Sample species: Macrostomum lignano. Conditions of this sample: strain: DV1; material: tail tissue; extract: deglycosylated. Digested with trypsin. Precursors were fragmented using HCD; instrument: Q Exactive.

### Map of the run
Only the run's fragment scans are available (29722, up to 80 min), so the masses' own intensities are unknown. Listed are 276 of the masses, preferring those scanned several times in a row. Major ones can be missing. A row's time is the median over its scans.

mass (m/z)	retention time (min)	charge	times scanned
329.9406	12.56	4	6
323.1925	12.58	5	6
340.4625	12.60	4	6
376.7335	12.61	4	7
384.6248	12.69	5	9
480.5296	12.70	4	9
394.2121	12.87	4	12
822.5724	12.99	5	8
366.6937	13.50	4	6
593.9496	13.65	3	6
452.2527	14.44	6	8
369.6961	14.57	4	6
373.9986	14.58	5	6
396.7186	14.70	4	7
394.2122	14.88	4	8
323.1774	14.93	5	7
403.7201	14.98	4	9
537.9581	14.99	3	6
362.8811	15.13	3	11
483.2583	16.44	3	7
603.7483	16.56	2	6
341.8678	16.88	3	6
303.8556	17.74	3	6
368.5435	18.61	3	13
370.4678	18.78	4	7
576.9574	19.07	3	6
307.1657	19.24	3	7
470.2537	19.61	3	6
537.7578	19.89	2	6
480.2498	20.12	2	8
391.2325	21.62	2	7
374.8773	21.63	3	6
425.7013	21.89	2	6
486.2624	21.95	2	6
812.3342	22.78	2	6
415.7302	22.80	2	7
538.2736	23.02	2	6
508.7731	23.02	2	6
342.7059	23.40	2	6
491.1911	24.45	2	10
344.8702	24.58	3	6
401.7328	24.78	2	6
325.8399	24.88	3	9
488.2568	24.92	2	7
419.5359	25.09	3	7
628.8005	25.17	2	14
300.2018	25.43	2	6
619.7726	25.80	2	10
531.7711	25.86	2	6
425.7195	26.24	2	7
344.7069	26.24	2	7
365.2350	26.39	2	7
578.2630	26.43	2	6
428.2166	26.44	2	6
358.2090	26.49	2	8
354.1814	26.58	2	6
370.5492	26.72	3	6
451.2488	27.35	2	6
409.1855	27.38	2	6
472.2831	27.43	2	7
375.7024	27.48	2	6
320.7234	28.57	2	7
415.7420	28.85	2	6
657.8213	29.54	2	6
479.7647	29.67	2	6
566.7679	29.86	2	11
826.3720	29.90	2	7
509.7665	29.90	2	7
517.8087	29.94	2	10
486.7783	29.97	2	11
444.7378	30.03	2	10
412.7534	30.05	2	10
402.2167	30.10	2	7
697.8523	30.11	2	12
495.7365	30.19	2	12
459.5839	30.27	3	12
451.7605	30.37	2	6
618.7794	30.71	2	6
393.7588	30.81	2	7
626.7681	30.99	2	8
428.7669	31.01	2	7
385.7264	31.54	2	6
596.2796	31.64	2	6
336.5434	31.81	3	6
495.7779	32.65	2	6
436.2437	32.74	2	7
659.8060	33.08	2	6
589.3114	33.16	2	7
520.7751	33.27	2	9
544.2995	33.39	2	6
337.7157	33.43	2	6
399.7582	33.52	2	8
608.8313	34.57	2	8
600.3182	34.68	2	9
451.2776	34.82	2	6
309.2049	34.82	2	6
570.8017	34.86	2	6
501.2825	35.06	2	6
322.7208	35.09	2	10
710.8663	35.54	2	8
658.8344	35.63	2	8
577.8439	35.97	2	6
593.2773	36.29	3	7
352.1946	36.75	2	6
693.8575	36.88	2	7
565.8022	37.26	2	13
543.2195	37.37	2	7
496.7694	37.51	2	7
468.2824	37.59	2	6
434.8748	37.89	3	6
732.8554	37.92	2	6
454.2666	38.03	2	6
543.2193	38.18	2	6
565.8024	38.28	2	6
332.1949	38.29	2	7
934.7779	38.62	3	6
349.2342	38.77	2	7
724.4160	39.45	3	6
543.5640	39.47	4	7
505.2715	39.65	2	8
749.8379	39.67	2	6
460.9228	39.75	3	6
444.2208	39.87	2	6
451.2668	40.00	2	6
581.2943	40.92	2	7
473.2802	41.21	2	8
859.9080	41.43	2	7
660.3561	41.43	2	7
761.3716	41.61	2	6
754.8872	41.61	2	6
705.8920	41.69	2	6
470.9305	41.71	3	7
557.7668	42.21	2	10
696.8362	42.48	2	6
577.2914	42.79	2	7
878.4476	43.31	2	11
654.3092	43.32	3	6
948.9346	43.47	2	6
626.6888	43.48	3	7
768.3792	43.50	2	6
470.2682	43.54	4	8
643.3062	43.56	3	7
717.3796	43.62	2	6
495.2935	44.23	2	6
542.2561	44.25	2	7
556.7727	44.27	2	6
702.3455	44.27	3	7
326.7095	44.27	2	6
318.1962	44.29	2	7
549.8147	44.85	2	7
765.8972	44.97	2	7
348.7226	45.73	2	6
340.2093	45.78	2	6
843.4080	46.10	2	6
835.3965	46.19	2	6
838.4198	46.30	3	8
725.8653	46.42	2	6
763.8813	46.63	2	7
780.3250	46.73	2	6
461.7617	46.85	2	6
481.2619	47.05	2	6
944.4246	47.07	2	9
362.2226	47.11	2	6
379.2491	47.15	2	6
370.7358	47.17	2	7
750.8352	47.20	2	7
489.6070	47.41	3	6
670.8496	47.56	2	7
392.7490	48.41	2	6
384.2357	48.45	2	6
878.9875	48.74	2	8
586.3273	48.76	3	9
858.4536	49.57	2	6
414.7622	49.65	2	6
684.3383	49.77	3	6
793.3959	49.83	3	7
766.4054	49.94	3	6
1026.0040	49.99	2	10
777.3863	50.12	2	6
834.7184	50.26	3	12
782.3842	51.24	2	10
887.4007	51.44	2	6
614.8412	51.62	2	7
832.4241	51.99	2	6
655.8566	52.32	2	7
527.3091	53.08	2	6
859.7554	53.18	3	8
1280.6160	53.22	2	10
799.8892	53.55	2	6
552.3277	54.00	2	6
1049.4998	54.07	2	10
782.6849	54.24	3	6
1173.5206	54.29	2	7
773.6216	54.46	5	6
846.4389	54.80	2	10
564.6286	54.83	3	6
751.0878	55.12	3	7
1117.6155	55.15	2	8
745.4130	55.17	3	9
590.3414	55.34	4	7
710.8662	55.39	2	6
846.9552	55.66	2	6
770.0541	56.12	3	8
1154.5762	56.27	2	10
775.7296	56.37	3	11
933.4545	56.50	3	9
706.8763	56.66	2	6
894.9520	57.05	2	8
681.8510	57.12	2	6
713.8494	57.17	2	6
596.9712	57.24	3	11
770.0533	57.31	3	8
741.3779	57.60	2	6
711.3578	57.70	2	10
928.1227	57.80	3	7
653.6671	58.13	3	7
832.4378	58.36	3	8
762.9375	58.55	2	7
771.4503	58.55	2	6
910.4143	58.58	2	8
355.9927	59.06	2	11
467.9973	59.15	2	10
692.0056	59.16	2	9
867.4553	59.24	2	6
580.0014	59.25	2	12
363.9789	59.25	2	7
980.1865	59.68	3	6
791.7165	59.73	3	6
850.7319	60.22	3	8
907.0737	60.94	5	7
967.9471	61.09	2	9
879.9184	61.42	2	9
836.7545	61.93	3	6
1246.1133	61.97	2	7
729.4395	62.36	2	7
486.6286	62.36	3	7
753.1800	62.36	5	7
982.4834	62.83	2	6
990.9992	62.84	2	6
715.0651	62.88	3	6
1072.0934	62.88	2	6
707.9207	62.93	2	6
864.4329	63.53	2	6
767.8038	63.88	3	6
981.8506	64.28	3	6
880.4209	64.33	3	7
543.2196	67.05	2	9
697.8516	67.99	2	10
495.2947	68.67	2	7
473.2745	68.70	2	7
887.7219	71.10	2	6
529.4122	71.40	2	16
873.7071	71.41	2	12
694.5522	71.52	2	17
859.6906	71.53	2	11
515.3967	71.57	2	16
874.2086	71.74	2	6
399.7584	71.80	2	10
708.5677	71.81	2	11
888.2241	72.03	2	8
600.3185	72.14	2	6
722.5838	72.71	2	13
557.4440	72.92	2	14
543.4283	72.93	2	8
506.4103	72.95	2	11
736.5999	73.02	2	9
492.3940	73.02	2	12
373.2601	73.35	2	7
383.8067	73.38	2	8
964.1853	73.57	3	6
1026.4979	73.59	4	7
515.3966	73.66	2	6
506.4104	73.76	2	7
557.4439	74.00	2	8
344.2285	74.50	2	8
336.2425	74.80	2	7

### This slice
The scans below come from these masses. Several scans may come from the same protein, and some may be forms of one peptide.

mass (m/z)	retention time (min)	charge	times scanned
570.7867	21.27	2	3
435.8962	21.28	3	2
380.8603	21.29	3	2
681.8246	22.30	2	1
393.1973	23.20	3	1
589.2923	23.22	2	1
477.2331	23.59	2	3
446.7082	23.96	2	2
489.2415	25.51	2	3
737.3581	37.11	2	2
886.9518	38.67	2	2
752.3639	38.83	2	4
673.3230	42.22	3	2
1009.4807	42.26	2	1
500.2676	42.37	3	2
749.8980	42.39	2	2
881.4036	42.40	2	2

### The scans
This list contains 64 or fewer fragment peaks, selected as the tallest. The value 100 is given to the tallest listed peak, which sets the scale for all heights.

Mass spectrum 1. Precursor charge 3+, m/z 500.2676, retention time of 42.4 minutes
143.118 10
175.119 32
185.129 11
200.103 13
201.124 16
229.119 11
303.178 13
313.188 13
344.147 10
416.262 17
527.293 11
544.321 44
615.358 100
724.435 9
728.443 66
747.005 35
Interpretation: VEDEQGIIAQLQR
Estimated confidence: near certain
Alternatives: none
Marked peaks:
143.118 10 none
175.119 32 y1
185.129 11 int IA
200.103 13 int AQ
201.124 16 a2
229.119 11 b2
303.178 13 y2
313.188 13 int IAQ
344.147 10 b3
416.262 17 y3
527.293 11 y4-NH3
544.321 44 y4
615.358 100 y5
724.435 9 none
728.443 66 y6
747.005 35 none

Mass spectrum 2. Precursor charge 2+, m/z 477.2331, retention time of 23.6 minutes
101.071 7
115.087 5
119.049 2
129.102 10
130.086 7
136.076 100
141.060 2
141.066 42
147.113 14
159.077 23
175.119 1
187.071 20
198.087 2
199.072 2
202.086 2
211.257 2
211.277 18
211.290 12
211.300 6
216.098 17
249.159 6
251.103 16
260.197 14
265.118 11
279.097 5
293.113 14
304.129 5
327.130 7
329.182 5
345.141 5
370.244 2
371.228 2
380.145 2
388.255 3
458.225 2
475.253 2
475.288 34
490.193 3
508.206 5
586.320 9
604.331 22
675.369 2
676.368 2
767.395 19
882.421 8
Interpretation: ADYESQIK
Estimated confidence: near certain
Alternatives: none
Marked peaks:
101.071 7 immonium Q
115.087 5 none
119.049 2 none
129.102 10 y1-H2O
130.086 7 y1-NH3
136.076 100 immonium Y
141.060 2 none
141.066 42 none
147.113 14 y1
159.077 23 a2
175.119 1 none
187.071 20 b2
198.087 2 int SQ-H2O
199.072 2 none
202.086 2 none
211.257 2 none
211.277 18 none
211.290 12 none
211.300 6 none
216.098 17 int SQ
249.159 6 none
251.103 16 int DY-CO
260.197 14 y2
265.118 11 int YE-CO
279.097 5 int DY
293.113 14 int YE
304.129 5 none
327.130 7 int ESQ-H2O
329.182 5 int SQI
345.141 5 int ESQ
370.244 2 y3-H2O
371.228 2 y3-NH3
380.145 2 int YES
388.255 3 y3
458.225 2 int ESQI
475.253 2 none
475.288 34 y4
490.193 3 none
508.206 5 int YESQ
586.320 9 y5-H2O
604.331 22 y5
675.369 2 none
676.368 2 none
767.395 19 y6
882.421 8 y7

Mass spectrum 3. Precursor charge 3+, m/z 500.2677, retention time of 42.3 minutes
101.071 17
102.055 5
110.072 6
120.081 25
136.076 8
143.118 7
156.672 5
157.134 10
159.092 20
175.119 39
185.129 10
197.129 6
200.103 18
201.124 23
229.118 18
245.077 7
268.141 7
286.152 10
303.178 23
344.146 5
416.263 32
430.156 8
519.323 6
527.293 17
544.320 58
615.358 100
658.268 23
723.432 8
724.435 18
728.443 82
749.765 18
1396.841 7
Same precursor as scan 1 and at about the same time. Recurring here: scan 1's b2, b3, y1, y2, y3, y4, y5 and y6.
Interpretation: VEDEQGIIAQLQR
Estimated confidence: near certain
Alternatives: none
Marked peaks:
101.071 17 immonium Q
102.055 5 immonium E
110.072 6 none
120.081 25 none
136.076 8 none
143.118 7 none
156.672 5 none
157.134 10 int IA-CO
159.092 20 none
175.119 39 y1
185.129 10 int IA
197.129 6 none
200.103 18 int AQ
201.124 23 a2
229.118 18 b2
245.077 7 int ED
268.141 7 none
286.152 10 y2-NH3
303.178 23 y2
344.146 5 b3
416.263 32 y3
430.156 8 int DEQG
519.323 6 none
527.293 17 y4-NH3
544.320 58 y4
615.358 100 y5
658.268 23 b6
723.432 8 none
724.435 18 none
728.443 82 y6
749.765 18 none
1396.841 7 none

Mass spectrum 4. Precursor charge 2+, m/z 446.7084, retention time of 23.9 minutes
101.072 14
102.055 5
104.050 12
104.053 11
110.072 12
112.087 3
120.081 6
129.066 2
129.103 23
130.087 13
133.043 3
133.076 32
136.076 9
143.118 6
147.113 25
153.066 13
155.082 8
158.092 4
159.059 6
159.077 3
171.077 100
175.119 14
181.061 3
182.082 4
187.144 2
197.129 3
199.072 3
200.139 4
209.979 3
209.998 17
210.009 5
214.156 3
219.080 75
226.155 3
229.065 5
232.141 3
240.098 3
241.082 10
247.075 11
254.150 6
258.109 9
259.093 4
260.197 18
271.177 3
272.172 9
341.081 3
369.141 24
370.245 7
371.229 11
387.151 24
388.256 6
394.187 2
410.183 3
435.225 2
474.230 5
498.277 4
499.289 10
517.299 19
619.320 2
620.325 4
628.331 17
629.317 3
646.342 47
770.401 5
Interpretation: DMEEQIK
Estimated confidence: near certain
Alternatives: none
Marked peaks:
101.072 14 immonium Q
102.055 5 immonium E
104.050 12 none
104.053 11 immonium M
110.072 12 none
112.087 3 none
120.081 6 none
129.066 2 none
129.103 23 y1-H2O
130.087 13 y1-NH3
133.043 3 none
133.076 32 none
136.076 9 none
143.118 6 none
147.113 25 y1
153.066 13 none
155.082 8 none
158.092 4 none
159.059 6 none
159.077 3 none
171.077 100 none
175.119 14 none
181.061 3 none
182.082 4 none
187.144 2 none
197.129 3 none
199.072 3 none
200.139 4 none
209.979 3 none
209.998 17 none
210.009 5 none
214.156 3 none
219.080 75 a2
226.155 3 none
229.065 5 b2-H2O
232.141 3 none
240.098 3 none
241.082 10 none
247.075 11 b2
254.150 6 none
258.109 9 none
259.093 4 none
260.197 18 y2
271.177 3 none
272.172 9 none
341.081 3 none
369.141 24 int EEQ-H2O
370.245 7 y3-H2O
371.229 11 y3-NH3
387.151 24 int EEQ
388.256 6 y3
394.187 2 none
410.183 3 none
435.225 2 none
474.230 5 none
498.277 4 none
499.289 10 y4-H2O
517.299 19 y4
619.320 2 none
620.325 4 none
628.331 17 y5-H2O
629.317 3 y5-NH3
646.342 47 y5
770.401 5 none

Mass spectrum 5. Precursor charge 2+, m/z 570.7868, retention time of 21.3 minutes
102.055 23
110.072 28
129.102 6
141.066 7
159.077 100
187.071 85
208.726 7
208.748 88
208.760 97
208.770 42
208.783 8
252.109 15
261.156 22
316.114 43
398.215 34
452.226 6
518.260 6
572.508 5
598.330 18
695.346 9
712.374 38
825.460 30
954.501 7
Interpretation: DAELNSLHNK
Estimated confidence: near certain
Alternatives: none
Marked peaks:
102.055 23 immonium E
110.072 28 immonium H
129.102 6 y1-H2O
141.066 7 none
159.077 100 a2
187.071 85 b2
208.726 7 none
208.748 88 none
208.760 97 none
208.770 42 none
208.783 8 none
252.109 15 int HN
261.156 22 y2
316.114 43 b3
398.215 34 y3
452.226 6 int NSLH
518.260 6 none
572.508 5 none
598.330 18 y5
695.346 9 y6-NH3
712.374 38 y6
825.460 30 y7
954.501 7 y8

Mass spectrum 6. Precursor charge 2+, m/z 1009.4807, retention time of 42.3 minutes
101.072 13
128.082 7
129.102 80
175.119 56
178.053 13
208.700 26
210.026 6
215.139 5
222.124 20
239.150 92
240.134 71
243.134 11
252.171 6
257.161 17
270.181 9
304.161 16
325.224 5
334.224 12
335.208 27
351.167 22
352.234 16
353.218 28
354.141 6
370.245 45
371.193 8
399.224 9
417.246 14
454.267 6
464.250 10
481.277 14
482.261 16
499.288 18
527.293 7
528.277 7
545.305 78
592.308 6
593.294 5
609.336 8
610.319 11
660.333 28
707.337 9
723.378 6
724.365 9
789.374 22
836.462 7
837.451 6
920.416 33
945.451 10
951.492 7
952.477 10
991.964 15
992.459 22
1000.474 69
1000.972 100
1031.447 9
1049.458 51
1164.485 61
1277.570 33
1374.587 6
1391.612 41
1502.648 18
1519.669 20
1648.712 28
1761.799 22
Interpretation: QKLEQNLDEMEDQLER
Estimated confidence: near certain
Alternatives: none
Marked peaks:
101.072 13 a1
128.082 7 none
129.102 80 none
175.119 56 y1
178.053 13 none
208.700 26 none
210.026 6 none
215.139 5 int LE-CO
222.124 20 none
239.150 92 b2-H2O
240.134 71 b2-NH3
243.134 11 int LE
252.171 6 none
257.161 17 b2
270.181 9 none
304.161 16 y2
325.224 5 none
334.224 12 none
335.208 27 none
351.167 22 none
352.234 16 b3-H2O
353.218 28 b3-NH3
354.141 6 none
370.245 45 b3
371.193 8 int LEQ
399.224 9 none
417.246 14 y3
454.267 6 none
464.250 10 none
481.277 14 b4-H2O
482.261 16 b4-NH3
499.288 18 b4
527.293 7 y4-H2O
528.277 7 y4-NH3
545.305 78 y4
592.308 6 none
593.294 5 none
609.336 8 b5-H2O
610.319 11 b5-NH3
660.333 28 y5
707.337 9 none
723.378 6 b6-H2O
724.365 9 b6-NH3
789.374 22 y6
836.462 7 b7-H2O
837.451 6 b7-NH3
920.416 33 y7
945.451 10 y15^2
951.492 7 b8-H2O
952.477 10 b8-NH3
991.964 15 none
992.459 22 none
1000.474 69 parent-H2O^2
1000.972 100 parent-NH3^2
1031.447 9 y8-H2O
1049.458 51 y8
1164.485 61 y9
1277.570 33 y10
1374.587 6 y11-NH3
1391.612 41 y11
1502.648 18 y12-NH3
1519.669 20 y12
1648.712 28 y13
1761.799 22 y14

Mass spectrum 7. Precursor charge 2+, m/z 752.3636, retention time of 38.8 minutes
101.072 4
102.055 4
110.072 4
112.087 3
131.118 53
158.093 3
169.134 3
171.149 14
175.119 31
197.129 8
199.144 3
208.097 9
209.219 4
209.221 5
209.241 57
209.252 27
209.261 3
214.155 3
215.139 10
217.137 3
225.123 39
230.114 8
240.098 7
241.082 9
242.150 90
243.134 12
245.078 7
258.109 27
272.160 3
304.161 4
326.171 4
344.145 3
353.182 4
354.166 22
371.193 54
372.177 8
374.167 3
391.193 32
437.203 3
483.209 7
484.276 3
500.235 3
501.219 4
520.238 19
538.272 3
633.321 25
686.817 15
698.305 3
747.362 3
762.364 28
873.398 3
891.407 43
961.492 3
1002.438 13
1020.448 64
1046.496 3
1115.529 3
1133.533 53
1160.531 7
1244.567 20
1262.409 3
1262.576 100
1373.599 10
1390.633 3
Interpretation: IQELEEELESER
Estimated confidence: near certain
Alternatives: none
Marked peaks:
101.072 4 immonium Q
102.055 4 immonium E
110.072 4 none
112.087 3 immonium R-NH3
131.118 53 none
158.093 3 y1-NH3
169.134 3 none
171.149 14 none
175.119 31 y1
197.129 8 none
199.144 3 none
208.097 9 none
209.219 4 none
209.221 5 none
209.241 57 none
209.252 27 none
209.261 3 none
214.155 3 a2
215.139 10 int EL-CO
217.137 3 none
225.123 39 b2-NH3
230.114 8 int QE-CO
240.098 7 int QE-H2O
241.082 9 none
242.150 90 b2
243.134 12 int EL
245.078 7 none
258.109 27 int QE
272.160 3 none
304.161 4 y2
326.171 4 none
344.145 3 none
353.182 4 b3-H2O
354.166 22 b3-NH3
371.193 54 b3
372.177 8 int ELE
374.167 3 y3-NH3
391.193 32 y3
437.203 3 y7-H2O^2
483.209 7 none
484.276 3 b4
500.235 3 int QELE
501.219 4 int ELEE
520.238 19 y4
538.272 3 none
633.321 25 y5
686.817 15 y11-H2O^2
698.305 3 none
747.362 3 none
762.364 28 y6
873.398 3 y7-H2O
891.407 43 y7
961.492 3 none
1002.438 13 y8-H2O
1020.448 64 y8
1046.496 3 none
1115.529 3 y9-H2O
1133.533 53 y9
1160.531 7 none
1244.567 20 y10-H2O
1262.409 3 none
1262.576 100 y10
1373.599 10 y11-NH3
1390.633 3 y11

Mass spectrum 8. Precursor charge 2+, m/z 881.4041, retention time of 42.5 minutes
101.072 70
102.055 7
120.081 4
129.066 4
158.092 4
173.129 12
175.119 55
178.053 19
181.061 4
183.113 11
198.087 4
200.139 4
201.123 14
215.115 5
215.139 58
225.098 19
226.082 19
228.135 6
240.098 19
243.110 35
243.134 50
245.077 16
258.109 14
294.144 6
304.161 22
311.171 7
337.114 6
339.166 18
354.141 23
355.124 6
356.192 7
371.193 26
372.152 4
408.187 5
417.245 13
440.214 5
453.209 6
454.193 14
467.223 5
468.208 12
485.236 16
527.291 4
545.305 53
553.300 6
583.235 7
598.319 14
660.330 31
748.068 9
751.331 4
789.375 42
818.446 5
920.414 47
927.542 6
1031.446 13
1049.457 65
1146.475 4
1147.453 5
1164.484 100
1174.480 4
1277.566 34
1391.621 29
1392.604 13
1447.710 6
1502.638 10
Against scan 6, the neutral mass is about 256.15 Da lighter. The peaks in common include that scan's y4, y5, y6, y7, y8, y9, y10 and y11. Moved by the same mass: scan 6's b4 to 243.134 (b2 here).
Interpretation: LEQNLDEMEDQLER
Estimated confidence: near certain
Alternatives: none
Marked peaks:
101.072 70 immonium Q
102.055 7 immonium E
120.081 4 none
129.066 4 none
158.092 4 y1-NH3
173.129 12 none
175.119 55 y1
178.053 19 none
181.061 4 none
183.113 11 none
198.087 4 none
200.139 4 int NL-CO
201.123 14 none
215.115 5 int QN-CO
215.139 58 a2
225.098 19 none
226.082 19 none
228.135 6 int NL
240.098 19 int EQ-H2O
243.110 35 int QN
243.134 50 b2
245.077 16 int DE
258.109 14 int EQ
294.144 6 none
304.161 22 y2
311.171 7 none
337.114 6 none
339.166 18 none
354.141 23 int EQN-H2O
355.124 6 none
356.192 7 int QNL
371.193 26 b3
372.152 4 int EQN
408.187 5 none
417.245 13 y3
440.214 5 none
453.209 6 none
454.193 14 none
467.223 5 b4-H2O
468.208 12 b4-NH3
485.236 16 b4
527.291 4 y4-H2O
545.305 53 y4
553.300 6 none
583.235 7 none
598.319 14 b5
660.330 31 y5
748.068 9 none
751.331 4 y12-H2O^2
789.375 42 y6
818.446 5 none
920.414 47 y7
927.542 6 none
1031.446 13 y8-H2O
1049.457 65 y8
1146.475 4 y9-H2O
1147.453 5 y9-NH3
1164.484 100 y9
1174.480 4 none
1277.566 34 y10
1391.621 29 y11
1392.604 13 none
1447.710 6 none
1502.638 10 y12-NH3

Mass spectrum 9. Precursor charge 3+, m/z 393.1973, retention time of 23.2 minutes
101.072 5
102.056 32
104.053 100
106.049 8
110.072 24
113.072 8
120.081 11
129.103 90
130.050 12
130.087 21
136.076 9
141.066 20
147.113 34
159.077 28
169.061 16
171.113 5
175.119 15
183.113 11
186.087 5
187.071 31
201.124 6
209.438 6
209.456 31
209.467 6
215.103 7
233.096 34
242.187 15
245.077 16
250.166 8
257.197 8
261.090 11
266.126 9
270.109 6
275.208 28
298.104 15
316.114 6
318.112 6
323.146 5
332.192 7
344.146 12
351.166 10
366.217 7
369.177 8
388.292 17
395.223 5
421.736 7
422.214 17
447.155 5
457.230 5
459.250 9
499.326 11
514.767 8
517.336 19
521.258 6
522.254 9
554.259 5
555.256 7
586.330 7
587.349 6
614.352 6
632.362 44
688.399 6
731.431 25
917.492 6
Interpretation: MEGEVDELKK
Estimated confidence: near certain
Alternatives: none
Marked peaks:
101.072 5 none
102.056 32 immonium E
104.053 100 immonium M
106.049 8 none
110.072 24 none
113.072 8 none
120.081 11 none
129.103 90 y1-H2O
130.050 12 none
130.087 21 y1-NH3
136.076 9 none
141.066 20 none
147.113 34 y1
159.077 28 int EG-CO
169.061 16 int EG-H2O
171.113 5 none
175.119 15 none
183.113 11 none
186.087 5 none
187.071 31 int EG
201.124 6 none
209.438 6 none
209.456 31 none
209.467 6 none
215.103 7 int VD
233.096 34 a2
242.187 15 int LK
245.077 16 int DE
250.166 8 y4-H2O^2
257.197 8 y2-H2O
261.090 11 b2
266.126 9 none
270.109 6 none
275.208 28 y2
298.104 15 int EGE-H2O
316.114 6 int EGE
318.112 6 b3
323.146 5 none
332.192 7 none
344.146 12 int EVD
351.166 10 none
366.217 7 y6^2
369.177 8 none
388.292 17 y3
395.223 5 none
421.736 7 y7-H2O^2
422.214 17 none
447.155 5 b4
457.230 5 int VDEL
459.250 9 y8^2
499.326 11 y4-H2O
514.767 8 y9-H2O^2
517.336 19 y4
521.258 6 none
522.254 9 none
554.259 5 none
555.256 7 none
586.330 7 none
587.349 6 none
614.352 6 y5-H2O
632.362 44 y5
688.399 6 none
731.431 25 y6
917.492 6 y8

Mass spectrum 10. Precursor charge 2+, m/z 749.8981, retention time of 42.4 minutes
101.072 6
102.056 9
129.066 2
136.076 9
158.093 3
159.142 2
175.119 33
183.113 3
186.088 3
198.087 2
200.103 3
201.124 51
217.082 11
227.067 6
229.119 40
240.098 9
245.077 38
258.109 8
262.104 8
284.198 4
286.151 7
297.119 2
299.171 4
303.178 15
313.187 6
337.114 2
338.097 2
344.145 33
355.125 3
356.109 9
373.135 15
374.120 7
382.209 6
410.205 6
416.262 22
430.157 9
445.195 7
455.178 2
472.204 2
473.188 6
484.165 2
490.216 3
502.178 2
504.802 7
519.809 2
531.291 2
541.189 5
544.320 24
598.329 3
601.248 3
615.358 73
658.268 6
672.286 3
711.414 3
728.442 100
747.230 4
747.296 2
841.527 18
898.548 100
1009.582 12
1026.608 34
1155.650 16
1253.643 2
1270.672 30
The same neutral mass as scan 3, in a different charge state and at about the same time. Recurring here: that scan's b3, b6, y1, y2, y3, y4, y5 and y6.
Interpretation: VEDEQGIIAQLQR
Estimated confidence: near certain
Alternatives: none
Marked peaks:
101.072 6 immonium Q
102.056 9 immonium E
129.066 2 none
136.076 9 none
158.093 3 y1-NH3
159.142 2 none
175.119 33 y1
183.113 3 none
186.088 3 int QG
198.087 2 none
200.103 3 int AQ
201.124 51 a2
217.082 11 int ED-CO
227.067 6 int ED-H2O
229.119 40 b2
240.098 9 int EQ-H2O
245.077 38 int ED
258.109 8 int EQ
262.104 8 none
284.198 4 int GII
286.151 7 y2-NH3
297.119 2 none
299.171 4 int QGI
303.178 15 y2
313.187 6 int IAQ
337.114 2 none
338.097 2 none
344.145 33 b3
355.125 3 int DEQ-H2O
356.109 9 int EDE-H2O
373.135 15 int DEQ
374.120 7 int EDE
382.209 6 none
410.205 6 none
416.262 22 y3
430.157 9 int DEQG
445.195 7 a4
455.178 2 b4-H2O
472.204 2 none
473.188 6 b4
484.165 2 none
490.216 3 none
502.178 2 int EDEQ
504.802 7 none
519.809 2 none
531.291 2 none
541.189 5 none
544.320 24 y4
598.329 3 y5-NH3
601.248 3 b5
615.358 73 y5
658.268 6 b6
672.286 3 none
711.414 3 y6-NH3
728.442 100 y6
747.230 4 none
747.296 2 none
841.527 18 y7
898.548 100 y8
1009.582 12 y9-NH3
1026.608 34 y9
1155.650 16 y10
1253.643 2 y11-NH3
1270.672 30 y11

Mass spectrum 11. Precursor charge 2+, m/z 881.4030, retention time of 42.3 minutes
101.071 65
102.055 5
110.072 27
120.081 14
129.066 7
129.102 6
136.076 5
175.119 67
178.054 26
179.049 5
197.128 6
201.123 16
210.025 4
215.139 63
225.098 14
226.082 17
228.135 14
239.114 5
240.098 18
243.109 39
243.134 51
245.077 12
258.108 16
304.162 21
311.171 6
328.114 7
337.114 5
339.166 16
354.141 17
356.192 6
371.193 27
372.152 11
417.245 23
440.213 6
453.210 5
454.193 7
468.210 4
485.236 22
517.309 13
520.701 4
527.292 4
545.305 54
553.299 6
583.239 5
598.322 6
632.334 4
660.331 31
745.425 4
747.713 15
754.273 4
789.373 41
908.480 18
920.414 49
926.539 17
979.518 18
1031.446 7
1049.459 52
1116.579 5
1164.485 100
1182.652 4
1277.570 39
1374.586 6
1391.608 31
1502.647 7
Same precursor as scan 8 and at about the same time. The peaks in common include that scan's y4, y5, y6, y7, y8, y9, y10 and y11.
Interpretation: LEQNLDEMEDQLER
Estimated confidence: near certain
Alternatives: none
Marked peaks:
101.071 65 immonium Q
102.055 5 immonium E
110.072 27 none
120.081 14 none
129.066 7 none
129.102 6 none
136.076 5 none
175.119 67 y1
178.054 26 none
179.049 5 none
197.128 6 none
201.123 16 none
210.025 4 none
215.139 63 a2
225.098 14 none
226.082 17 none
228.135 14 int NL
239.114 5 none
240.098 18 int EQ-H2O
243.109 39 int QN
243.134 51 b2
245.077 12 int DE
258.108 16 int EQ
304.162 21 y2
311.171 6 none
328.114 7 none
337.114 5 none
339.166 16 none
354.141 17 int EQN-H2O
356.192 6 int QNL
371.193 27 b3
372.152 11 int EQN
417.245 23 y3
440.213 6 none
453.210 5 none
454.193 7 none
468.210 4 b4-NH3
485.236 22 b4
517.309 13 none
520.701 4 none
527.292 4 y4-H2O
545.305 54 y4
553.299 6 none
583.239 5 none
598.322 6 b5
632.334 4 none
660.331 31 y5
745.425 4 none
747.713 15 none
754.273 4 none
789.373 41 y6
908.480 18 none
920.414 49 y7
926.539 17 none
979.518 18 none
1031.446 7 y8-H2O
1049.459 52 y8
1116.579 5 none
1164.485 100 y9
1182.652 4 none
1277.570 39 y10
1374.586 6 y11-NH3
1391.608 31 y11
1502.647 7 y12-NH3

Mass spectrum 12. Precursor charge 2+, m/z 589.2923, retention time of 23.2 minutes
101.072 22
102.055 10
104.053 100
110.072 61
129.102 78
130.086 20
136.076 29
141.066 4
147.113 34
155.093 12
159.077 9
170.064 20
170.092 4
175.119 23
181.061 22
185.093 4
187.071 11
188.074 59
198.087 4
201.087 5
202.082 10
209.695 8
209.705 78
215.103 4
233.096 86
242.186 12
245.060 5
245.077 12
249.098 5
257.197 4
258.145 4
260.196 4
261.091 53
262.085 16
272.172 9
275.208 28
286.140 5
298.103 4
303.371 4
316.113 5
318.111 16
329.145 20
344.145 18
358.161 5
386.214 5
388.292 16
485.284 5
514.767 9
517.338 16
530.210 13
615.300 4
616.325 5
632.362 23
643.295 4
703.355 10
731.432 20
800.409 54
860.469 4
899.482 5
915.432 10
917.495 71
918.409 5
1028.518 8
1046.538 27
Same neutral mass as scan 9, in a different charge state and at about the same time. The peaks in common include scan 9's b3, y1, y2, y3, y4, y5, y6 and y8.
Interpretation: MEGEVDELKK
Estimated confidence: near certain
Alternatives: none
Marked peaks:
101.072 22 none
102.055 10 immonium E
104.053 100 immonium M
110.072 61 none
129.102 78 y1-H2O
130.086 20 y1-NH3
136.076 29 none
141.066 4 none
147.113 34 y1
155.093 12 none
159.077 9 int EG-CO
170.064 20 none
170.092 4 none
175.119 23 none
181.061 22 none
185.093 4 none
187.071 11 int EG
188.074 59 none
198.087 4 none
201.087 5 none
202.082 10 none
209.695 8 none
209.705 78 none
215.103 4 int VD
233.096 86 a2
242.186 12 int LK
245.060 5 none
245.077 12 int DE
249.098 5 none
257.197 4 y2-H2O
258.145 4 none
260.196 4 none
261.091 53 b2
262.085 16 none
272.172 9 none
275.208 28 y2
286.140 5 int GEV
298.103 4 int EGE-H2O
303.371 4 none
316.113 5 int EGE
318.111 16 b3
329.145 20 none
344.145 18 int EVD
358.161 5 int DEL
386.214 5 none
388.292 16 y3
485.284 5 none
514.767 9 y9-H2O^2
517.338 16 y4
530.210 13 none
615.300 4 none
616.325 5 none
632.362 23 y5
643.295 4 none
703.355 10 none
731.432 20 y6
800.409 54 none
860.469 4 y7
899.482 5 y8-H2O
915.432 10 none
917.495 71 y8
918.409 5 none
1028.518 8 y9-H2O
1046.538 27 y9

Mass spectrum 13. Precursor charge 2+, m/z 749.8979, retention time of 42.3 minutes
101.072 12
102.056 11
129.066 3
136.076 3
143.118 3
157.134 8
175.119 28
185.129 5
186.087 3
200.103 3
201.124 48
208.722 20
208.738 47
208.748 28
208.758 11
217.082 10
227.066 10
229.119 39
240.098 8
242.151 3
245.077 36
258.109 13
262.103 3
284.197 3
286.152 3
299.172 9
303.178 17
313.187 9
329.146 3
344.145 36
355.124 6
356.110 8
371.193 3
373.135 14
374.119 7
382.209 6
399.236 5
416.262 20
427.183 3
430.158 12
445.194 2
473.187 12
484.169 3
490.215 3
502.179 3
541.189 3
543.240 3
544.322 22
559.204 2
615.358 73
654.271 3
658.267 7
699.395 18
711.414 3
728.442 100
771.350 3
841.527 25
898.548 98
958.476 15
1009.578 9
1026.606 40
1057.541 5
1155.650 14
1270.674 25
The same neutral mass as scan 3, in a different charge state and at about the same time. The peaks in common include scan 3's b3, b6, y1, y2, y3, y4, y5 and y6.
Interpretation: VEDEQGIIAQLQR
Estimated confidence: near certain
Alternatives: none
Marked peaks:
101.072 12 immonium Q
102.056 11 immonium E
129.066 3 none
136.076 3 none
143.118 3 none
157.134 8 none
175.119 28 y1
185.129 5 none
186.087 3 int QG
200.103 3 int AQ
201.124 48 a2
208.722 20 none
208.738 47 none
208.748 28 none
208.758 11 none
217.082 10 int ED-CO
227.066 10 int ED-H2O
229.119 39 b2
240.098 8 int EQ-H2O
242.151 3 int QL
245.077 36 int ED
258.109 13 int EQ
262.103 3 none
284.197 3 int GII
286.152 3 y2-NH3
299.172 9 int QGI
303.178 17 y2
313.187 9 int IAQ
329.146 3 none
344.145 36 b3
355.124 6 int DEQ-H2O
356.110 8 int EDE-H2O
371.193 3 none
373.135 14 int DEQ
374.119 7 int EDE
382.209 6 none
399.236 5 y3-NH3
416.262 20 y3
427.183 3 none
430.158 12 int DEQG
445.194 2 a4
473.187 12 b4
484.169 3 none
490.215 3 none
502.179 3 int EDEQ
541.189 3 none
543.240 3 none
544.322 22 y4
559.204 2 none
615.358 73 y5
654.271 3 none
658.267 7 b6
699.395 18 none
711.414 3 y6-NH3
728.442 100 y6
771.350 3 b7
841.527 25 y7
898.548 98 y8
958.476 15 none
1009.578 9 y9-NH3
1026.606 40 y9
1057.541 5 none
1155.650 14 y10
1270.674 25 y11
Probably co-isolated: AIADAVGSDPAVWAR, 2+, precursor 749.89. Ions: 185.129 b2, 371.193 b4, 699.395 y6, 958.476 y9, 1057.541 y10

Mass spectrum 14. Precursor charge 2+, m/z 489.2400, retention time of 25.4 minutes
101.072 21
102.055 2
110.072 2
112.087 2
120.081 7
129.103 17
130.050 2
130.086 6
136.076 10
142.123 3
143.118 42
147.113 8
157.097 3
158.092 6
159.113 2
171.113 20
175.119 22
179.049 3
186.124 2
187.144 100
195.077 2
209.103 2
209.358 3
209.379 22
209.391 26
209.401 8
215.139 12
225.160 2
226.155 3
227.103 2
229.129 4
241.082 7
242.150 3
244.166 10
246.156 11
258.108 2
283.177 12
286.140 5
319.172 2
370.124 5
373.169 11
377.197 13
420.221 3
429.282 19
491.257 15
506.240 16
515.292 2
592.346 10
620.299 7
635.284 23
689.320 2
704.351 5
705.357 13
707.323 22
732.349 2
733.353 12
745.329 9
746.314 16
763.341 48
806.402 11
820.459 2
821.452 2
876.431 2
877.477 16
Interpretation: TLQEEMAR
Estimated confidence: near certain
Alternatives: none
Marked peaks:
101.072 21 immonium Q
102.055 2 immonium E
110.072 2 none
112.087 2 immonium R-NH3
120.081 7 none
129.103 17 none
130.050 2 none
130.086 6 none
136.076 10 none
142.123 3 none
143.118 42 none
147.113 8 none
157.097 3 none
158.092 6 y1-NH3
159.113 2 none
171.113 20 none
175.119 22 y1
179.049 3 none
186.124 2 none
187.144 100 a2
195.077 2 none
209.103 2 none
209.358 3 none
209.379 22 none
209.391 26 none
209.401 8 none
215.139 12 b2
225.160 2 none
226.155 3 none
227.103 2 none
229.129 4 y2-NH3
241.082 7 none
242.150 3 int LQ
244.166 10 none
246.156 11 y2
258.108 2 int QE
283.177 12 none
286.140 5 none
319.172 2 none
370.124 5 none
373.169 11 y6-H2O^2
377.197 13 y3
420.221 3 none
429.282 19 none
491.257 15 none
506.240 16 y4
515.292 2 none
592.346 10 none
620.299 7 none
635.284 23 y5
689.320 2 none
704.351 5 none
705.357 13 none
707.323 22 none
732.349 2 none
733.353 12 none
745.329 9 y6-H2O
746.314 16 y6-NH3
763.341 48 y6
806.402 11 none
820.459 2 none
821.452 2 none
876.431 2 y7
877.477 16 none

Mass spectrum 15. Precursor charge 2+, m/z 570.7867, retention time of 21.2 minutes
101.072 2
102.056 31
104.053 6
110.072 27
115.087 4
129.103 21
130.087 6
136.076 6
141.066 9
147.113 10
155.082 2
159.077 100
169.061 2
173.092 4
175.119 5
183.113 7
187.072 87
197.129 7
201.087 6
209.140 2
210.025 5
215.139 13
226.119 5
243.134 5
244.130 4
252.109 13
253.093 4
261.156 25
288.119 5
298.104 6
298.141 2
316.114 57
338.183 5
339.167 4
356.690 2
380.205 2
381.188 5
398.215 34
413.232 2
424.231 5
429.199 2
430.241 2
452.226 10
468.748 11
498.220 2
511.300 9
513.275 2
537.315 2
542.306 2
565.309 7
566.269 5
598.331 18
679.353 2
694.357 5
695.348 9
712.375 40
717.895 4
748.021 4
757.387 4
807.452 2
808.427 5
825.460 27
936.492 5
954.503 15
The same precursor as scan 5 and at about the same time. Recurring here: scan 5's b2, b3, y2, y3, y5, y6, y7 and y8.
Interpretation: DAELNSLHNK
Estimated confidence: near certain
Alternatives: none
Marked peaks:
101.072 2 none
102.056 31 immonium E
104.053 6 none
110.072 27 immonium H
115.087 4 none
129.103 21 y1-H2O
130.087 6 y1-NH3
136.076 6 none
141.066 9 none
147.113 10 y1
155.082 2 none
159.077 100 a2
169.061 2 b2-H2O
173.092 4 int AE-CO
175.119 5 none
183.113 7 none
187.072 87 b2
197.129 7 none
201.087 6 int AE
209.140 2 none
210.025 5 none
215.139 13 int EL-CO
226.119 5 none
243.134 5 int EL
244.130 4 y2-NH3
252.109 13 int HN
253.093 4 none
261.156 25 y2
288.119 5 a3
298.104 6 b3-H2O
298.141 2 none
316.114 57 b3
338.183 5 int SLH
339.167 4 none
356.690 2 y6^2
380.205 2 y3-H2O
381.188 5 y3-NH3
398.215 34 y3
413.232 2 y7^2
424.231 5 none
429.199 2 b4
430.241 2 none
452.226 10 int NSLH
468.748 11 y8-H2O^2
498.220 2 none
511.300 9 y4
513.275 2 y9^2
537.315 2 none
542.306 2 none
565.309 7 none
566.269 5 none
598.331 18 y5
679.353 2 none
694.357 5 none
695.348 9 y6-NH3
712.375 40 y6
717.895 4 none
748.021 4 none
757.387 4 none
807.452 2 y7-H2O
808.427 5 y7-NH3
825.460 27 y7
936.492 5 y8-H2O
954.503 15 y8

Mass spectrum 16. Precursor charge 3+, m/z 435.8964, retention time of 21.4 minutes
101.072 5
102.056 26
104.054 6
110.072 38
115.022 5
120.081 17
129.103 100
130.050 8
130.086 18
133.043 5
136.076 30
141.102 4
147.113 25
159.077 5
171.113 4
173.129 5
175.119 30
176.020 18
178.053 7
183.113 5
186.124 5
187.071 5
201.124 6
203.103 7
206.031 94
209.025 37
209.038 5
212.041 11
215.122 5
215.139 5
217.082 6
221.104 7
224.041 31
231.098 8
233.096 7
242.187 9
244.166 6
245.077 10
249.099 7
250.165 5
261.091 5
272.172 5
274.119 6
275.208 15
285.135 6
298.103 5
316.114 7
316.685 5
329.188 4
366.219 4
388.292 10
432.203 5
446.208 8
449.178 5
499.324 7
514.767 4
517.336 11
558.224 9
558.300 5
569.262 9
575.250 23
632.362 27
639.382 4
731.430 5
Compared with scan 9, the neutral mass is about 128.10 Da heavier. Shared peaks include scan 9's y1, y2, y3, y4, y5, y6 and y6^2. Shifted by that mass: scan 9's b3 to 446.208 (b4 here), b4 to 575.250 (b5 here).
Interpretation: KMEGEVDELKK
Estimated confidence: near certain
Alternatives: none
Marked peaks:
101.072 5 none
102.056 26 immonium E
104.054 6 immonium M
110.072 38 none
115.022 5 none
120.081 17 none
129.103 100 y1-H2O
130.050 8 none
130.086 18 y1-NH3
133.043 5 none
136.076 30 none
141.102 4 none
147.113 25 y1
159.077 5 none
171.113 4 none
173.129 5 none
175.119 30 none
176.020 18 none
178.053 7 none
183.113 5 none
186.124 5 none
187.071 5 none
201.124 6 none
203.103 7 none
206.031 94 none
209.025 37 none
209.038 5 none
212.041 11 none
215.122 5 none
215.139 5 none
217.082 6 none
221.104 7 none
224.041 31 none
231.098 8 none
233.096 7 none
242.187 9 none
244.166 6 none
245.077 10 none
249.099 7 none
250.165 5 y4-H2O^2
261.091 5 none
272.172 5 none
274.119 6 none
275.208 15 y2
285.135 6 none
298.103 5 int EGE-H2O
316.114 7 int EGE
316.685 5 y5^2
329.188 4 none
366.219 4 y6^2
388.292 10 y3
432.203 5 none
446.208 8 b4
449.178 5 none
499.324 7 y4-H2O
514.767 4 y9-H2O^2
517.336 11 y4
558.224 9 b5-NH3
558.300 5 none
569.262 9 none
575.250 23 b5
632.362 27 y5
639.382 4 none
731.430 5 y6

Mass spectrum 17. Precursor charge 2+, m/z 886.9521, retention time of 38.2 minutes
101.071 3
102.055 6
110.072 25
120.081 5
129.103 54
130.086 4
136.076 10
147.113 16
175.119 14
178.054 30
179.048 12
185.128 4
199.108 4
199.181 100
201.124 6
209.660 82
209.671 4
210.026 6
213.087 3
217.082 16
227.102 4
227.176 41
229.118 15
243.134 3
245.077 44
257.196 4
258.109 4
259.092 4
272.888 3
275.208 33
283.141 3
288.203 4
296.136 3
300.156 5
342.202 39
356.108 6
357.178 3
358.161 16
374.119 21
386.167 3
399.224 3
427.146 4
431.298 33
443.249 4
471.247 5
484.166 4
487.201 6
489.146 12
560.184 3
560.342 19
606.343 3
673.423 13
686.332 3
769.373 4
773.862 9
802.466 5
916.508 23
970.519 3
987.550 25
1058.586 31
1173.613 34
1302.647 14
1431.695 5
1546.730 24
Interpretation: LLDEEDAANELEGVKK
Estimated confidence: near certain
Alternatives: none
Marked peaks:
101.071 3 none
102.055 6 immonium E
110.072 25 none
120.081 5 none
129.103 54 y1-H2O
130.086 4 y1-NH3
136.076 10 none
147.113 16 y1
175.119 14 none
178.054 30 none
179.048 12 none
185.128 4 none
199.108 4 none
199.181 100 a2
201.124 6 int LD-CO
209.660 82 none
209.671 4 none
210.026 6 none
213.087 3 none
217.082 16 int DE-CO
227.102 4 none
227.176 41 b2
229.118 15 int LD
243.134 3 int EL
245.077 44 int DE
257.196 4 y2-H2O
258.109 4 int DAA
259.092 4 int EE
272.888 3 none
275.208 33 y2
283.141 3 none
288.203 4 none
296.136 3 none
300.156 5 int LEG
342.202 39 b3
356.108 6 int DEE-H2O
357.178 3 int NEL
358.161 16 int LDE
374.119 21 int DEE
386.167 3 int AANE
399.224 3 int LEGV
427.146 4 none
431.298 33 y4
443.249 4 a4
471.247 5 b4
484.166 4 none
487.201 6 int LDEE
489.146 12 int DEED
560.184 3 none
560.342 19 y5
606.343 3 none
673.423 13 y6
686.332 3 none
769.373 4 none
773.862 9 y14^2
802.466 5 y7
916.508 23 y8
970.519 3 y9-NH3
987.550 25 y9
1058.586 31 y10
1173.613 34 y11
1302.647 14 y12
1431.695 5 y13
1546.730 24 y14

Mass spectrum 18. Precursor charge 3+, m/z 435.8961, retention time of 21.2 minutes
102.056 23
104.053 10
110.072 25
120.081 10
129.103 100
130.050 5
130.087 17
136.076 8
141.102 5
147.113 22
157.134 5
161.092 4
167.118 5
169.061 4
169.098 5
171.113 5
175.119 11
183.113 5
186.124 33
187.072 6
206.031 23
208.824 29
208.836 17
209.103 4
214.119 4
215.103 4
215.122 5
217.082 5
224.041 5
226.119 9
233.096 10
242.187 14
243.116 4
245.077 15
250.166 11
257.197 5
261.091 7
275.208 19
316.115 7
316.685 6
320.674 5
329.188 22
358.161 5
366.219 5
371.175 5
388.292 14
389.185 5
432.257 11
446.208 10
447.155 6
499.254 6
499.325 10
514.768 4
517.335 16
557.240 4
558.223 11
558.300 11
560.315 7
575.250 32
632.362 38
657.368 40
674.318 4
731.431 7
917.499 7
Same precursor as scan 16 and at about the same time. Recurring here: scan 16's y1, y2, y3, y4, y5, y5^2, y6 and y6^2.
Interpretation: KMEGEVDELKK
Estimated confidence: near certain
Alternatives: none
Marked peaks:
102.056 23 immonium E
104.053 10 immonium M
110.072 25 none
120.081 10 none
129.103 100 y1-H2O
130.050 5 none
130.087 17 y1-NH3
136.076 8 none
141.102 5 none
147.113 22 y1
157.134 5 none
161.092 4 none
167.118 5 none
169.061 4 none
169.098 5 none
171.113 5 none
175.119 11 none
183.113 5 none
186.124 33 none
187.072 6 none
206.031 23 none
208.824 29 none
208.836 17 none
209.103 4 none
214.119 4 none
215.103 4 none
215.122 5 none
217.082 5 none
224.041 5 none
226.119 9 none
233.096 10 none
242.187 14 none
243.116 4 b2-NH3
245.077 15 none
250.166 11 y4-H2O^2
257.197 5 y2-H2O
261.091 7 none
275.208 19 y2
316.115 7 int EGE
316.685 6 y5^2
320.674 5 none
329.188 22 none
358.161 5 int DEL
366.219 5 y6^2
371.175 5 b3-H2O
388.292 14 y3
389.185 5 b3
432.257 11 none
446.208 10 b4
447.155 6 int MEGE
499.254 6 none
499.325 10 y4-H2O
514.768 4 y9-H2O^2
517.335 16 y4
557.240 4 b5-H2O
558.223 11 b5-NH3
558.300 11 none
560.315 7 none
575.250 32 b5
632.362 38 y5
657.368 40 none
674.318 4 b6
731.431 7 y6
917.499 7 y8

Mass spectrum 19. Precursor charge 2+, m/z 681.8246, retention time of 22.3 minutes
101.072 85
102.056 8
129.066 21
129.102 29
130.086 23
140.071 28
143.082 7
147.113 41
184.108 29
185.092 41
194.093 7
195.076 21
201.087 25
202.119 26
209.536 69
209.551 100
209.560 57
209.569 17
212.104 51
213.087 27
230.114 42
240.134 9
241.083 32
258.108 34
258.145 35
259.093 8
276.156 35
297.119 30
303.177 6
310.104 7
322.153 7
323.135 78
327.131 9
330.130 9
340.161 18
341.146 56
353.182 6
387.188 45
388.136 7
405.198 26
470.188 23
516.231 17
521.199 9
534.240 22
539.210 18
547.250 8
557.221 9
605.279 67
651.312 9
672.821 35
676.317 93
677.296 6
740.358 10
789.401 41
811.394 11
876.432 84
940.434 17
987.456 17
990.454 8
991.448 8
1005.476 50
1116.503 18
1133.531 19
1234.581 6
Interpretation: QTQESLAAEEEK
Estimated confidence: near certain
Alternatives: none
Marked peaks:
101.072 85 a1
102.056 8 immonium E
129.066 21 none
129.102 29 y1-H2O
130.086 23 y1-NH3
140.071 28 none
143.082 7 int AA
147.113 41 y1
184.108 29 none
185.092 41 none
194.093 7 none
195.076 21 none
201.087 25 int AE
202.119 26 a2
209.536 69 none
209.551 100 none
209.560 57 none
209.569 17 none
212.104 51 b2-H2O
213.087 27 b2-NH3
230.114 42 b2
240.134 9 none
241.083 32 int EE-H2O
258.108 34 int QE
258.145 35 y2-H2O
259.093 8 int EE
276.156 35 y2
297.119 30 none
303.177 6 none
310.104 7 none
322.153 7 none
323.135 78 none
327.131 9 none
330.130 9 int AEE
340.161 18 b3-H2O
341.146 56 b3-NH3
353.182 6 none
387.188 45 y3-H2O
388.136 7 int EEE
405.198 26 y3
470.188 23 b4-NH3
516.231 17 y4-H2O
521.199 9 none
534.240 22 y4
539.210 18 none
547.250 8 none
557.221 9 b5-NH3
605.279 67 y5
651.312 9 none
672.821 35 parent-H2O^2
676.317 93 y6
677.296 6 none
740.358 10 b7-H2O
789.401 41 y7
811.394 11 b8-H2O
876.432 84 y8
940.434 17 b9-H2O
987.456 17 y9-H2O
990.454 8 none
991.448 8 none
1005.476 50 y9
1116.503 18 y10-NH3
1133.531 19 y10
1234.581 6 y11

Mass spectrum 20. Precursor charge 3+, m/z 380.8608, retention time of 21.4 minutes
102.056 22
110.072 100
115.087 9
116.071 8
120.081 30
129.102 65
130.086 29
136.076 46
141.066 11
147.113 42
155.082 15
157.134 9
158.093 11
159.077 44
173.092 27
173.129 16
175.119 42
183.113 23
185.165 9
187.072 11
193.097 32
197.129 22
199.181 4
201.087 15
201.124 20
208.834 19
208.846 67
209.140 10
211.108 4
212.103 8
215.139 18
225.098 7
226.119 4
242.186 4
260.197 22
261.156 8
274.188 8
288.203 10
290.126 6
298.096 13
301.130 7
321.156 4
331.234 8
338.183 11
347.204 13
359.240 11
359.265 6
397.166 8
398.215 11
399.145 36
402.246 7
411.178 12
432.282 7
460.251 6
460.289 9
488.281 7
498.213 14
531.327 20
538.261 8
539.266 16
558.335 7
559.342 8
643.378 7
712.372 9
The same neutral mass as scan 5, at another charge and at about the same time. The peaks in common include scan 5's b2, y2, y3 and y6.
Interpretation: DAELNSLHNK
Estimated confidence: very likely
Alternatives: none
Marked peaks:
102.056 22 immonium E
110.072 100 immonium H
115.087 9 none
116.071 8 none
120.081 30 none
129.102 65 y1-H2O
130.086 29 y1-NH3
136.076 46 none
141.066 11 none
147.113 42 y1
155.082 15 none
157.134 9 none
158.093 11 none
159.077 44 a2
173.092 27 none
173.129 16 none
175.119 42 none
183.113 23 none
185.165 9 none
187.072 11 b2
193.097 32 none
197.129 22 none
199.181 4 none
201.087 15 none
201.124 20 none
208.834 19 none
208.846 67 none
209.140 10 none
211.108 4 none
212.103 8 none
215.139 18 none
225.098 7 none
226.119 4 none
242.186 4 none
260.197 22 none
261.156 8 y2
274.188 8 none
288.203 10 none
290.126 6 none
298.096 13 none
301.130 7 none
321.156 4 none
331.234 8 none
338.183 11 int SLH
347.204 13 none
359.240 11 none
359.265 6 none
397.166 8 none
398.215 11 y3
399.145 36 none
402.246 7 none
411.178 12 none
432.282 7 none
460.251 6 none
460.289 9 none
488.281 7 none
498.213 14 none
531.327 20 none
538.261 8 none
539.266 16 none
558.335 7 none
559.342 8 none
643.378 7 none
712.372 9 y6

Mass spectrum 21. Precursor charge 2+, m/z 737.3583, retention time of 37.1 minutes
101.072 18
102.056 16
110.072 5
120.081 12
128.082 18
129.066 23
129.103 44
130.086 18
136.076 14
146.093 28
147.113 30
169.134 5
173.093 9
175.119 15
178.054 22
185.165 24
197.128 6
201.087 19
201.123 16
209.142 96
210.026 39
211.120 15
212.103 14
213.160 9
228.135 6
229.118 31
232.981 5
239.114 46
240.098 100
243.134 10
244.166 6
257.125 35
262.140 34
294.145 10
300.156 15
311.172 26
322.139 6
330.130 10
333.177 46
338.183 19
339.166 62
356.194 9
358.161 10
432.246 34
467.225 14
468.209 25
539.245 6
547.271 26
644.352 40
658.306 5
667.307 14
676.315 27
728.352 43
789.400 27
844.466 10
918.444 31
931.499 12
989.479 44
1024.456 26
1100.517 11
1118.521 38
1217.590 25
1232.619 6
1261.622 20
Interpretation: QQVEAELEDVADK
Estimated confidence: near certain
Alternatives: none
Marked peaks:
101.072 18 a1
102.056 16 immonium E
110.072 5 none
120.081 12 none
128.082 18 none
129.066 23 none
129.103 44 y1-H2O
130.086 18 y1-NH3
136.076 14 none
146.093 28 none
147.113 30 y1
169.134 5 none
173.093 9 int EA-CO
175.119 15 none
178.054 22 none
185.165 24 none
197.128 6 none
201.087 19 int EA
201.123 16 int VE-CO
209.142 96 none
210.026 39 none
211.120 15 none
212.103 14 none
213.160 9 none
228.135 6 int QV
229.118 31 int VE
232.981 5 none
239.114 46 b2-H2O
240.098 100 b2-NH3
243.134 10 int EL
244.166 6 none
257.125 35 b2
262.140 34 y2
294.145 10 none
300.156 15 int VEA
311.172 26 none
322.139 6 none
330.130 10 int EAE
333.177 46 y3
338.183 19 b3-H2O
339.166 62 b3-NH3
356.194 9 b3
358.161 10 int LED
432.246 34 y4
467.225 14 b4-H2O
468.209 25 b4-NH3
539.245 6 b5-NH3
547.271 26 y5
644.352 40 none
658.306 5 y6-H2O
667.307 14 b6-H2O
676.315 27 y6
728.352 43 parent-H2O^2
789.400 27 y7
844.466 10 none
918.444 31 y8
931.499 12 none
989.479 44 y9
1024.456 26 b9-H2O
1100.517 11 y10-H2O
1118.521 38 y10
1217.590 25 y11
1232.619 6 none
1261.622 20 none

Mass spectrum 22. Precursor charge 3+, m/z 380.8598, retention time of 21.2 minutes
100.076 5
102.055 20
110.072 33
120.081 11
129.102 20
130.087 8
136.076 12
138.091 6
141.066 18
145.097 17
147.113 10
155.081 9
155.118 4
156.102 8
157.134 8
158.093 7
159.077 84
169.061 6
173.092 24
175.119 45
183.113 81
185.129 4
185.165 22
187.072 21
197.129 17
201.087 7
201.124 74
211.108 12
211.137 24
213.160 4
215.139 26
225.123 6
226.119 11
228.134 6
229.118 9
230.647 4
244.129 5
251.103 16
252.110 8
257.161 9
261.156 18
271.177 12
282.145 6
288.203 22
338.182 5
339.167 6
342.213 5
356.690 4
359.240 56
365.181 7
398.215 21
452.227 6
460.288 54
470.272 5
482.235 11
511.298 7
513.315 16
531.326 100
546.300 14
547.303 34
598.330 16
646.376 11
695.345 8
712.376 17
Same neutral mass as scan 15, in a different charge state and at about the same time. Recurring here: that scan's b2, y1, y2, y3, y4, y5, y6 and y6^2.
Interpretation: DAELNSLHNK
Estimated confidence: near certain
Alternatives: none
Marked peaks:
100.076 5 none
102.055 20 immonium E
110.072 33 immonium H
120.081 11 none
129.102 20 y1-H2O
130.087 8 y1-NH3
136.076 12 none
138.091 6 none
141.066 18 none
145.097 17 none
147.113 10 y1
155.081 9 none
155.118 4 none
156.102 8 none
157.134 8 none
158.093 7 none
159.077 84 a2
169.061 6 b2-H2O
173.092 24 none
175.119 45 none
183.113 81 none
185.129 4 none
185.165 22 none
187.072 21 b2
197.129 17 none
201.087 7 none
201.124 74 none
211.108 12 none
211.137 24 none
213.160 4 none
215.139 26 none
225.123 6 none
226.119 11 none
228.134 6 none
229.118 9 none
230.647 4 none
244.129 5 y2-NH3
251.103 16 none
252.110 8 none
257.161 9 none
261.156 18 y2
271.177 12 none
282.145 6 none
288.203 22 none
338.182 5 int SLH
339.167 6 none
342.213 5 none
356.690 4 y6^2
359.240 56 none
365.181 7 none
398.215 21 y3
452.227 6 int NSLH
460.288 54 none
470.272 5 none
482.235 11 none
511.298 7 y4
513.315 16 none
531.326 100 none
546.300 14 none
547.303 34 none
598.330 16 y5
646.376 11 none
695.345 8 y6-NH3
712.376 17 y6

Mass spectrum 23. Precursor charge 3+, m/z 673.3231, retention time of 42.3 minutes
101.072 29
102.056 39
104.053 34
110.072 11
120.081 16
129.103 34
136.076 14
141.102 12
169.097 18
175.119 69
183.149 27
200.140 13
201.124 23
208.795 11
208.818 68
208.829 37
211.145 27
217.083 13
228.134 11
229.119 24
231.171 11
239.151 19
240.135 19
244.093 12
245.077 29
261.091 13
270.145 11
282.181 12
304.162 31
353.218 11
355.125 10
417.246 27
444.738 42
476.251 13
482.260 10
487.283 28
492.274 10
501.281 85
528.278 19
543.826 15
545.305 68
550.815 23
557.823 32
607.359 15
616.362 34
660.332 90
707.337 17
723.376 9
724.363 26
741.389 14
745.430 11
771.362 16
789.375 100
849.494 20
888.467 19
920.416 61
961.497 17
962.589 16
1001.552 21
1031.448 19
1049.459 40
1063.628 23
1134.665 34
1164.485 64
Same neutral mass as scan 6, at another charge and at about the same time. Shared peaks include that scan's y2, y3, y4, y5, y6, y7, y8 and y9.
Interpretation: QKLEQNLDEMEDQLER
Estimated confidence: near certain
Alternatives: none
Marked peaks:
101.072 29 a1
102.056 39 immonium E
104.053 34 immonium M
110.072 11 none
120.081 16 b2-H2O^2
129.103 34 none
136.076 14 none
141.102 12 none
169.097 18 none
175.119 69 y1
183.149 27 none
200.140 13 int NL-CO
201.124 23 int LD-CO
208.795 11 none
208.818 68 none
208.829 37 none
211.145 27 none
217.083 13 int DE-CO
228.134 11 int NL
229.119 24 int LD
231.171 11 none
239.151 19 b2-H2O
240.135 19 b2-NH3
244.093 12 int DQ
245.077 29 int DE
261.091 13 int EM
270.145 11 none
282.181 12 none
304.162 31 y2
353.218 11 b3-NH3
355.125 10 none
417.246 27 y3
444.738 42 none
476.251 13 b8-H2O^2
482.260 10 b4-NH3
487.283 28 none
492.274 10 none
501.281 85 none
528.278 19 y4-NH3
543.826 15 none
545.305 68 y4
550.815 23 none
557.823 32 none
607.359 15 none
616.362 34 none
660.332 90 y5
707.337 17 none
723.376 9 b6-H2O
724.363 26 b6-NH3
741.389 14 b6
745.430 11 none
771.362 16 y6-H2O
789.375 100 y6
849.494 20 none
888.467 19 none
920.416 61 y7
961.497 17 none
962.589 16 none
1001.552 21 none
1031.448 19 y8-H2O
1049.459 40 y8
1063.628 23 none
1134.665 34 none
1164.485 64 y9

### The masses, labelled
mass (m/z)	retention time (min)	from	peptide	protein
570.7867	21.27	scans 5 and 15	DAELNSLHNK	Paramyosin (A0A1I8JI03)
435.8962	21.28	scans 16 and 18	KMEGEVDELKK	Paramyosin (A0A1I8JI03)
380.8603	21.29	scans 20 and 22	DAELNSLHNK	Paramyosin (A0A1I8JI03)
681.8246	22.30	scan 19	QTQESLAAEEEK	Paramyosin (A0A1I8JI03)
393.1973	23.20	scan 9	MEGEVDELKK	Paramyosin (A0A1I8JI03)
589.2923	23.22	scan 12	MEGEVDELKK	Paramyosin (A0A1I8JI03)
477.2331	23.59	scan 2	ADYESQIK	Paramyosin (A0A1I8JI03)
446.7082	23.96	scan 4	DMEEQIK	Paramyosin (A0A1I8JI03)
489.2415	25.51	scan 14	TLQEEMAR	Paramyosin (A0A1I8JI03)
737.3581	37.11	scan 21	QQVEAELEDVADK	Paramyosin (A0A1I8JI03)
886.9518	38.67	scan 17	LLDEEDAANELEGVKK	Paramyosin (A0A1I8JI03)
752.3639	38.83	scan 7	IQELEEELESER	Paramyosin (A0A1I8JI03)
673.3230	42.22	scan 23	QKLEQNLDEMEDQLER	Paramyosin (A0A1I8JI03)
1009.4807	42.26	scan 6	QKLEQNLDEMEDQLER	Paramyosin (A0A1I8JI03)
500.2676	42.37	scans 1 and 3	VEDEQGIIAQLQR	Paramyosin (A0A1I8JI03)
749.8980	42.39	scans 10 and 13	VEDEQGIIAQLQR	Paramyosin (A0A1I8JI03)
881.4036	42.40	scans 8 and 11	LEQNLDEMEDQLER	Paramyosin (A0A1I8JI03)

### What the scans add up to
- Scans 1, 2, 3, 4, 5, 6, 7, 8, 9, 10, 11, 12, 13, 14, 15, 16, 17, 18, 19, 20, 21, 22 and 23: 13 peptides of Paramyosin (A0A1I8JI03). These scans cover residues 939-946, 952-978, 1003-1010, 1031-1042, 1051-1066, 1101-1107, 1110-1132, 1141-1152 and 1163-1175 of its 1988 residues.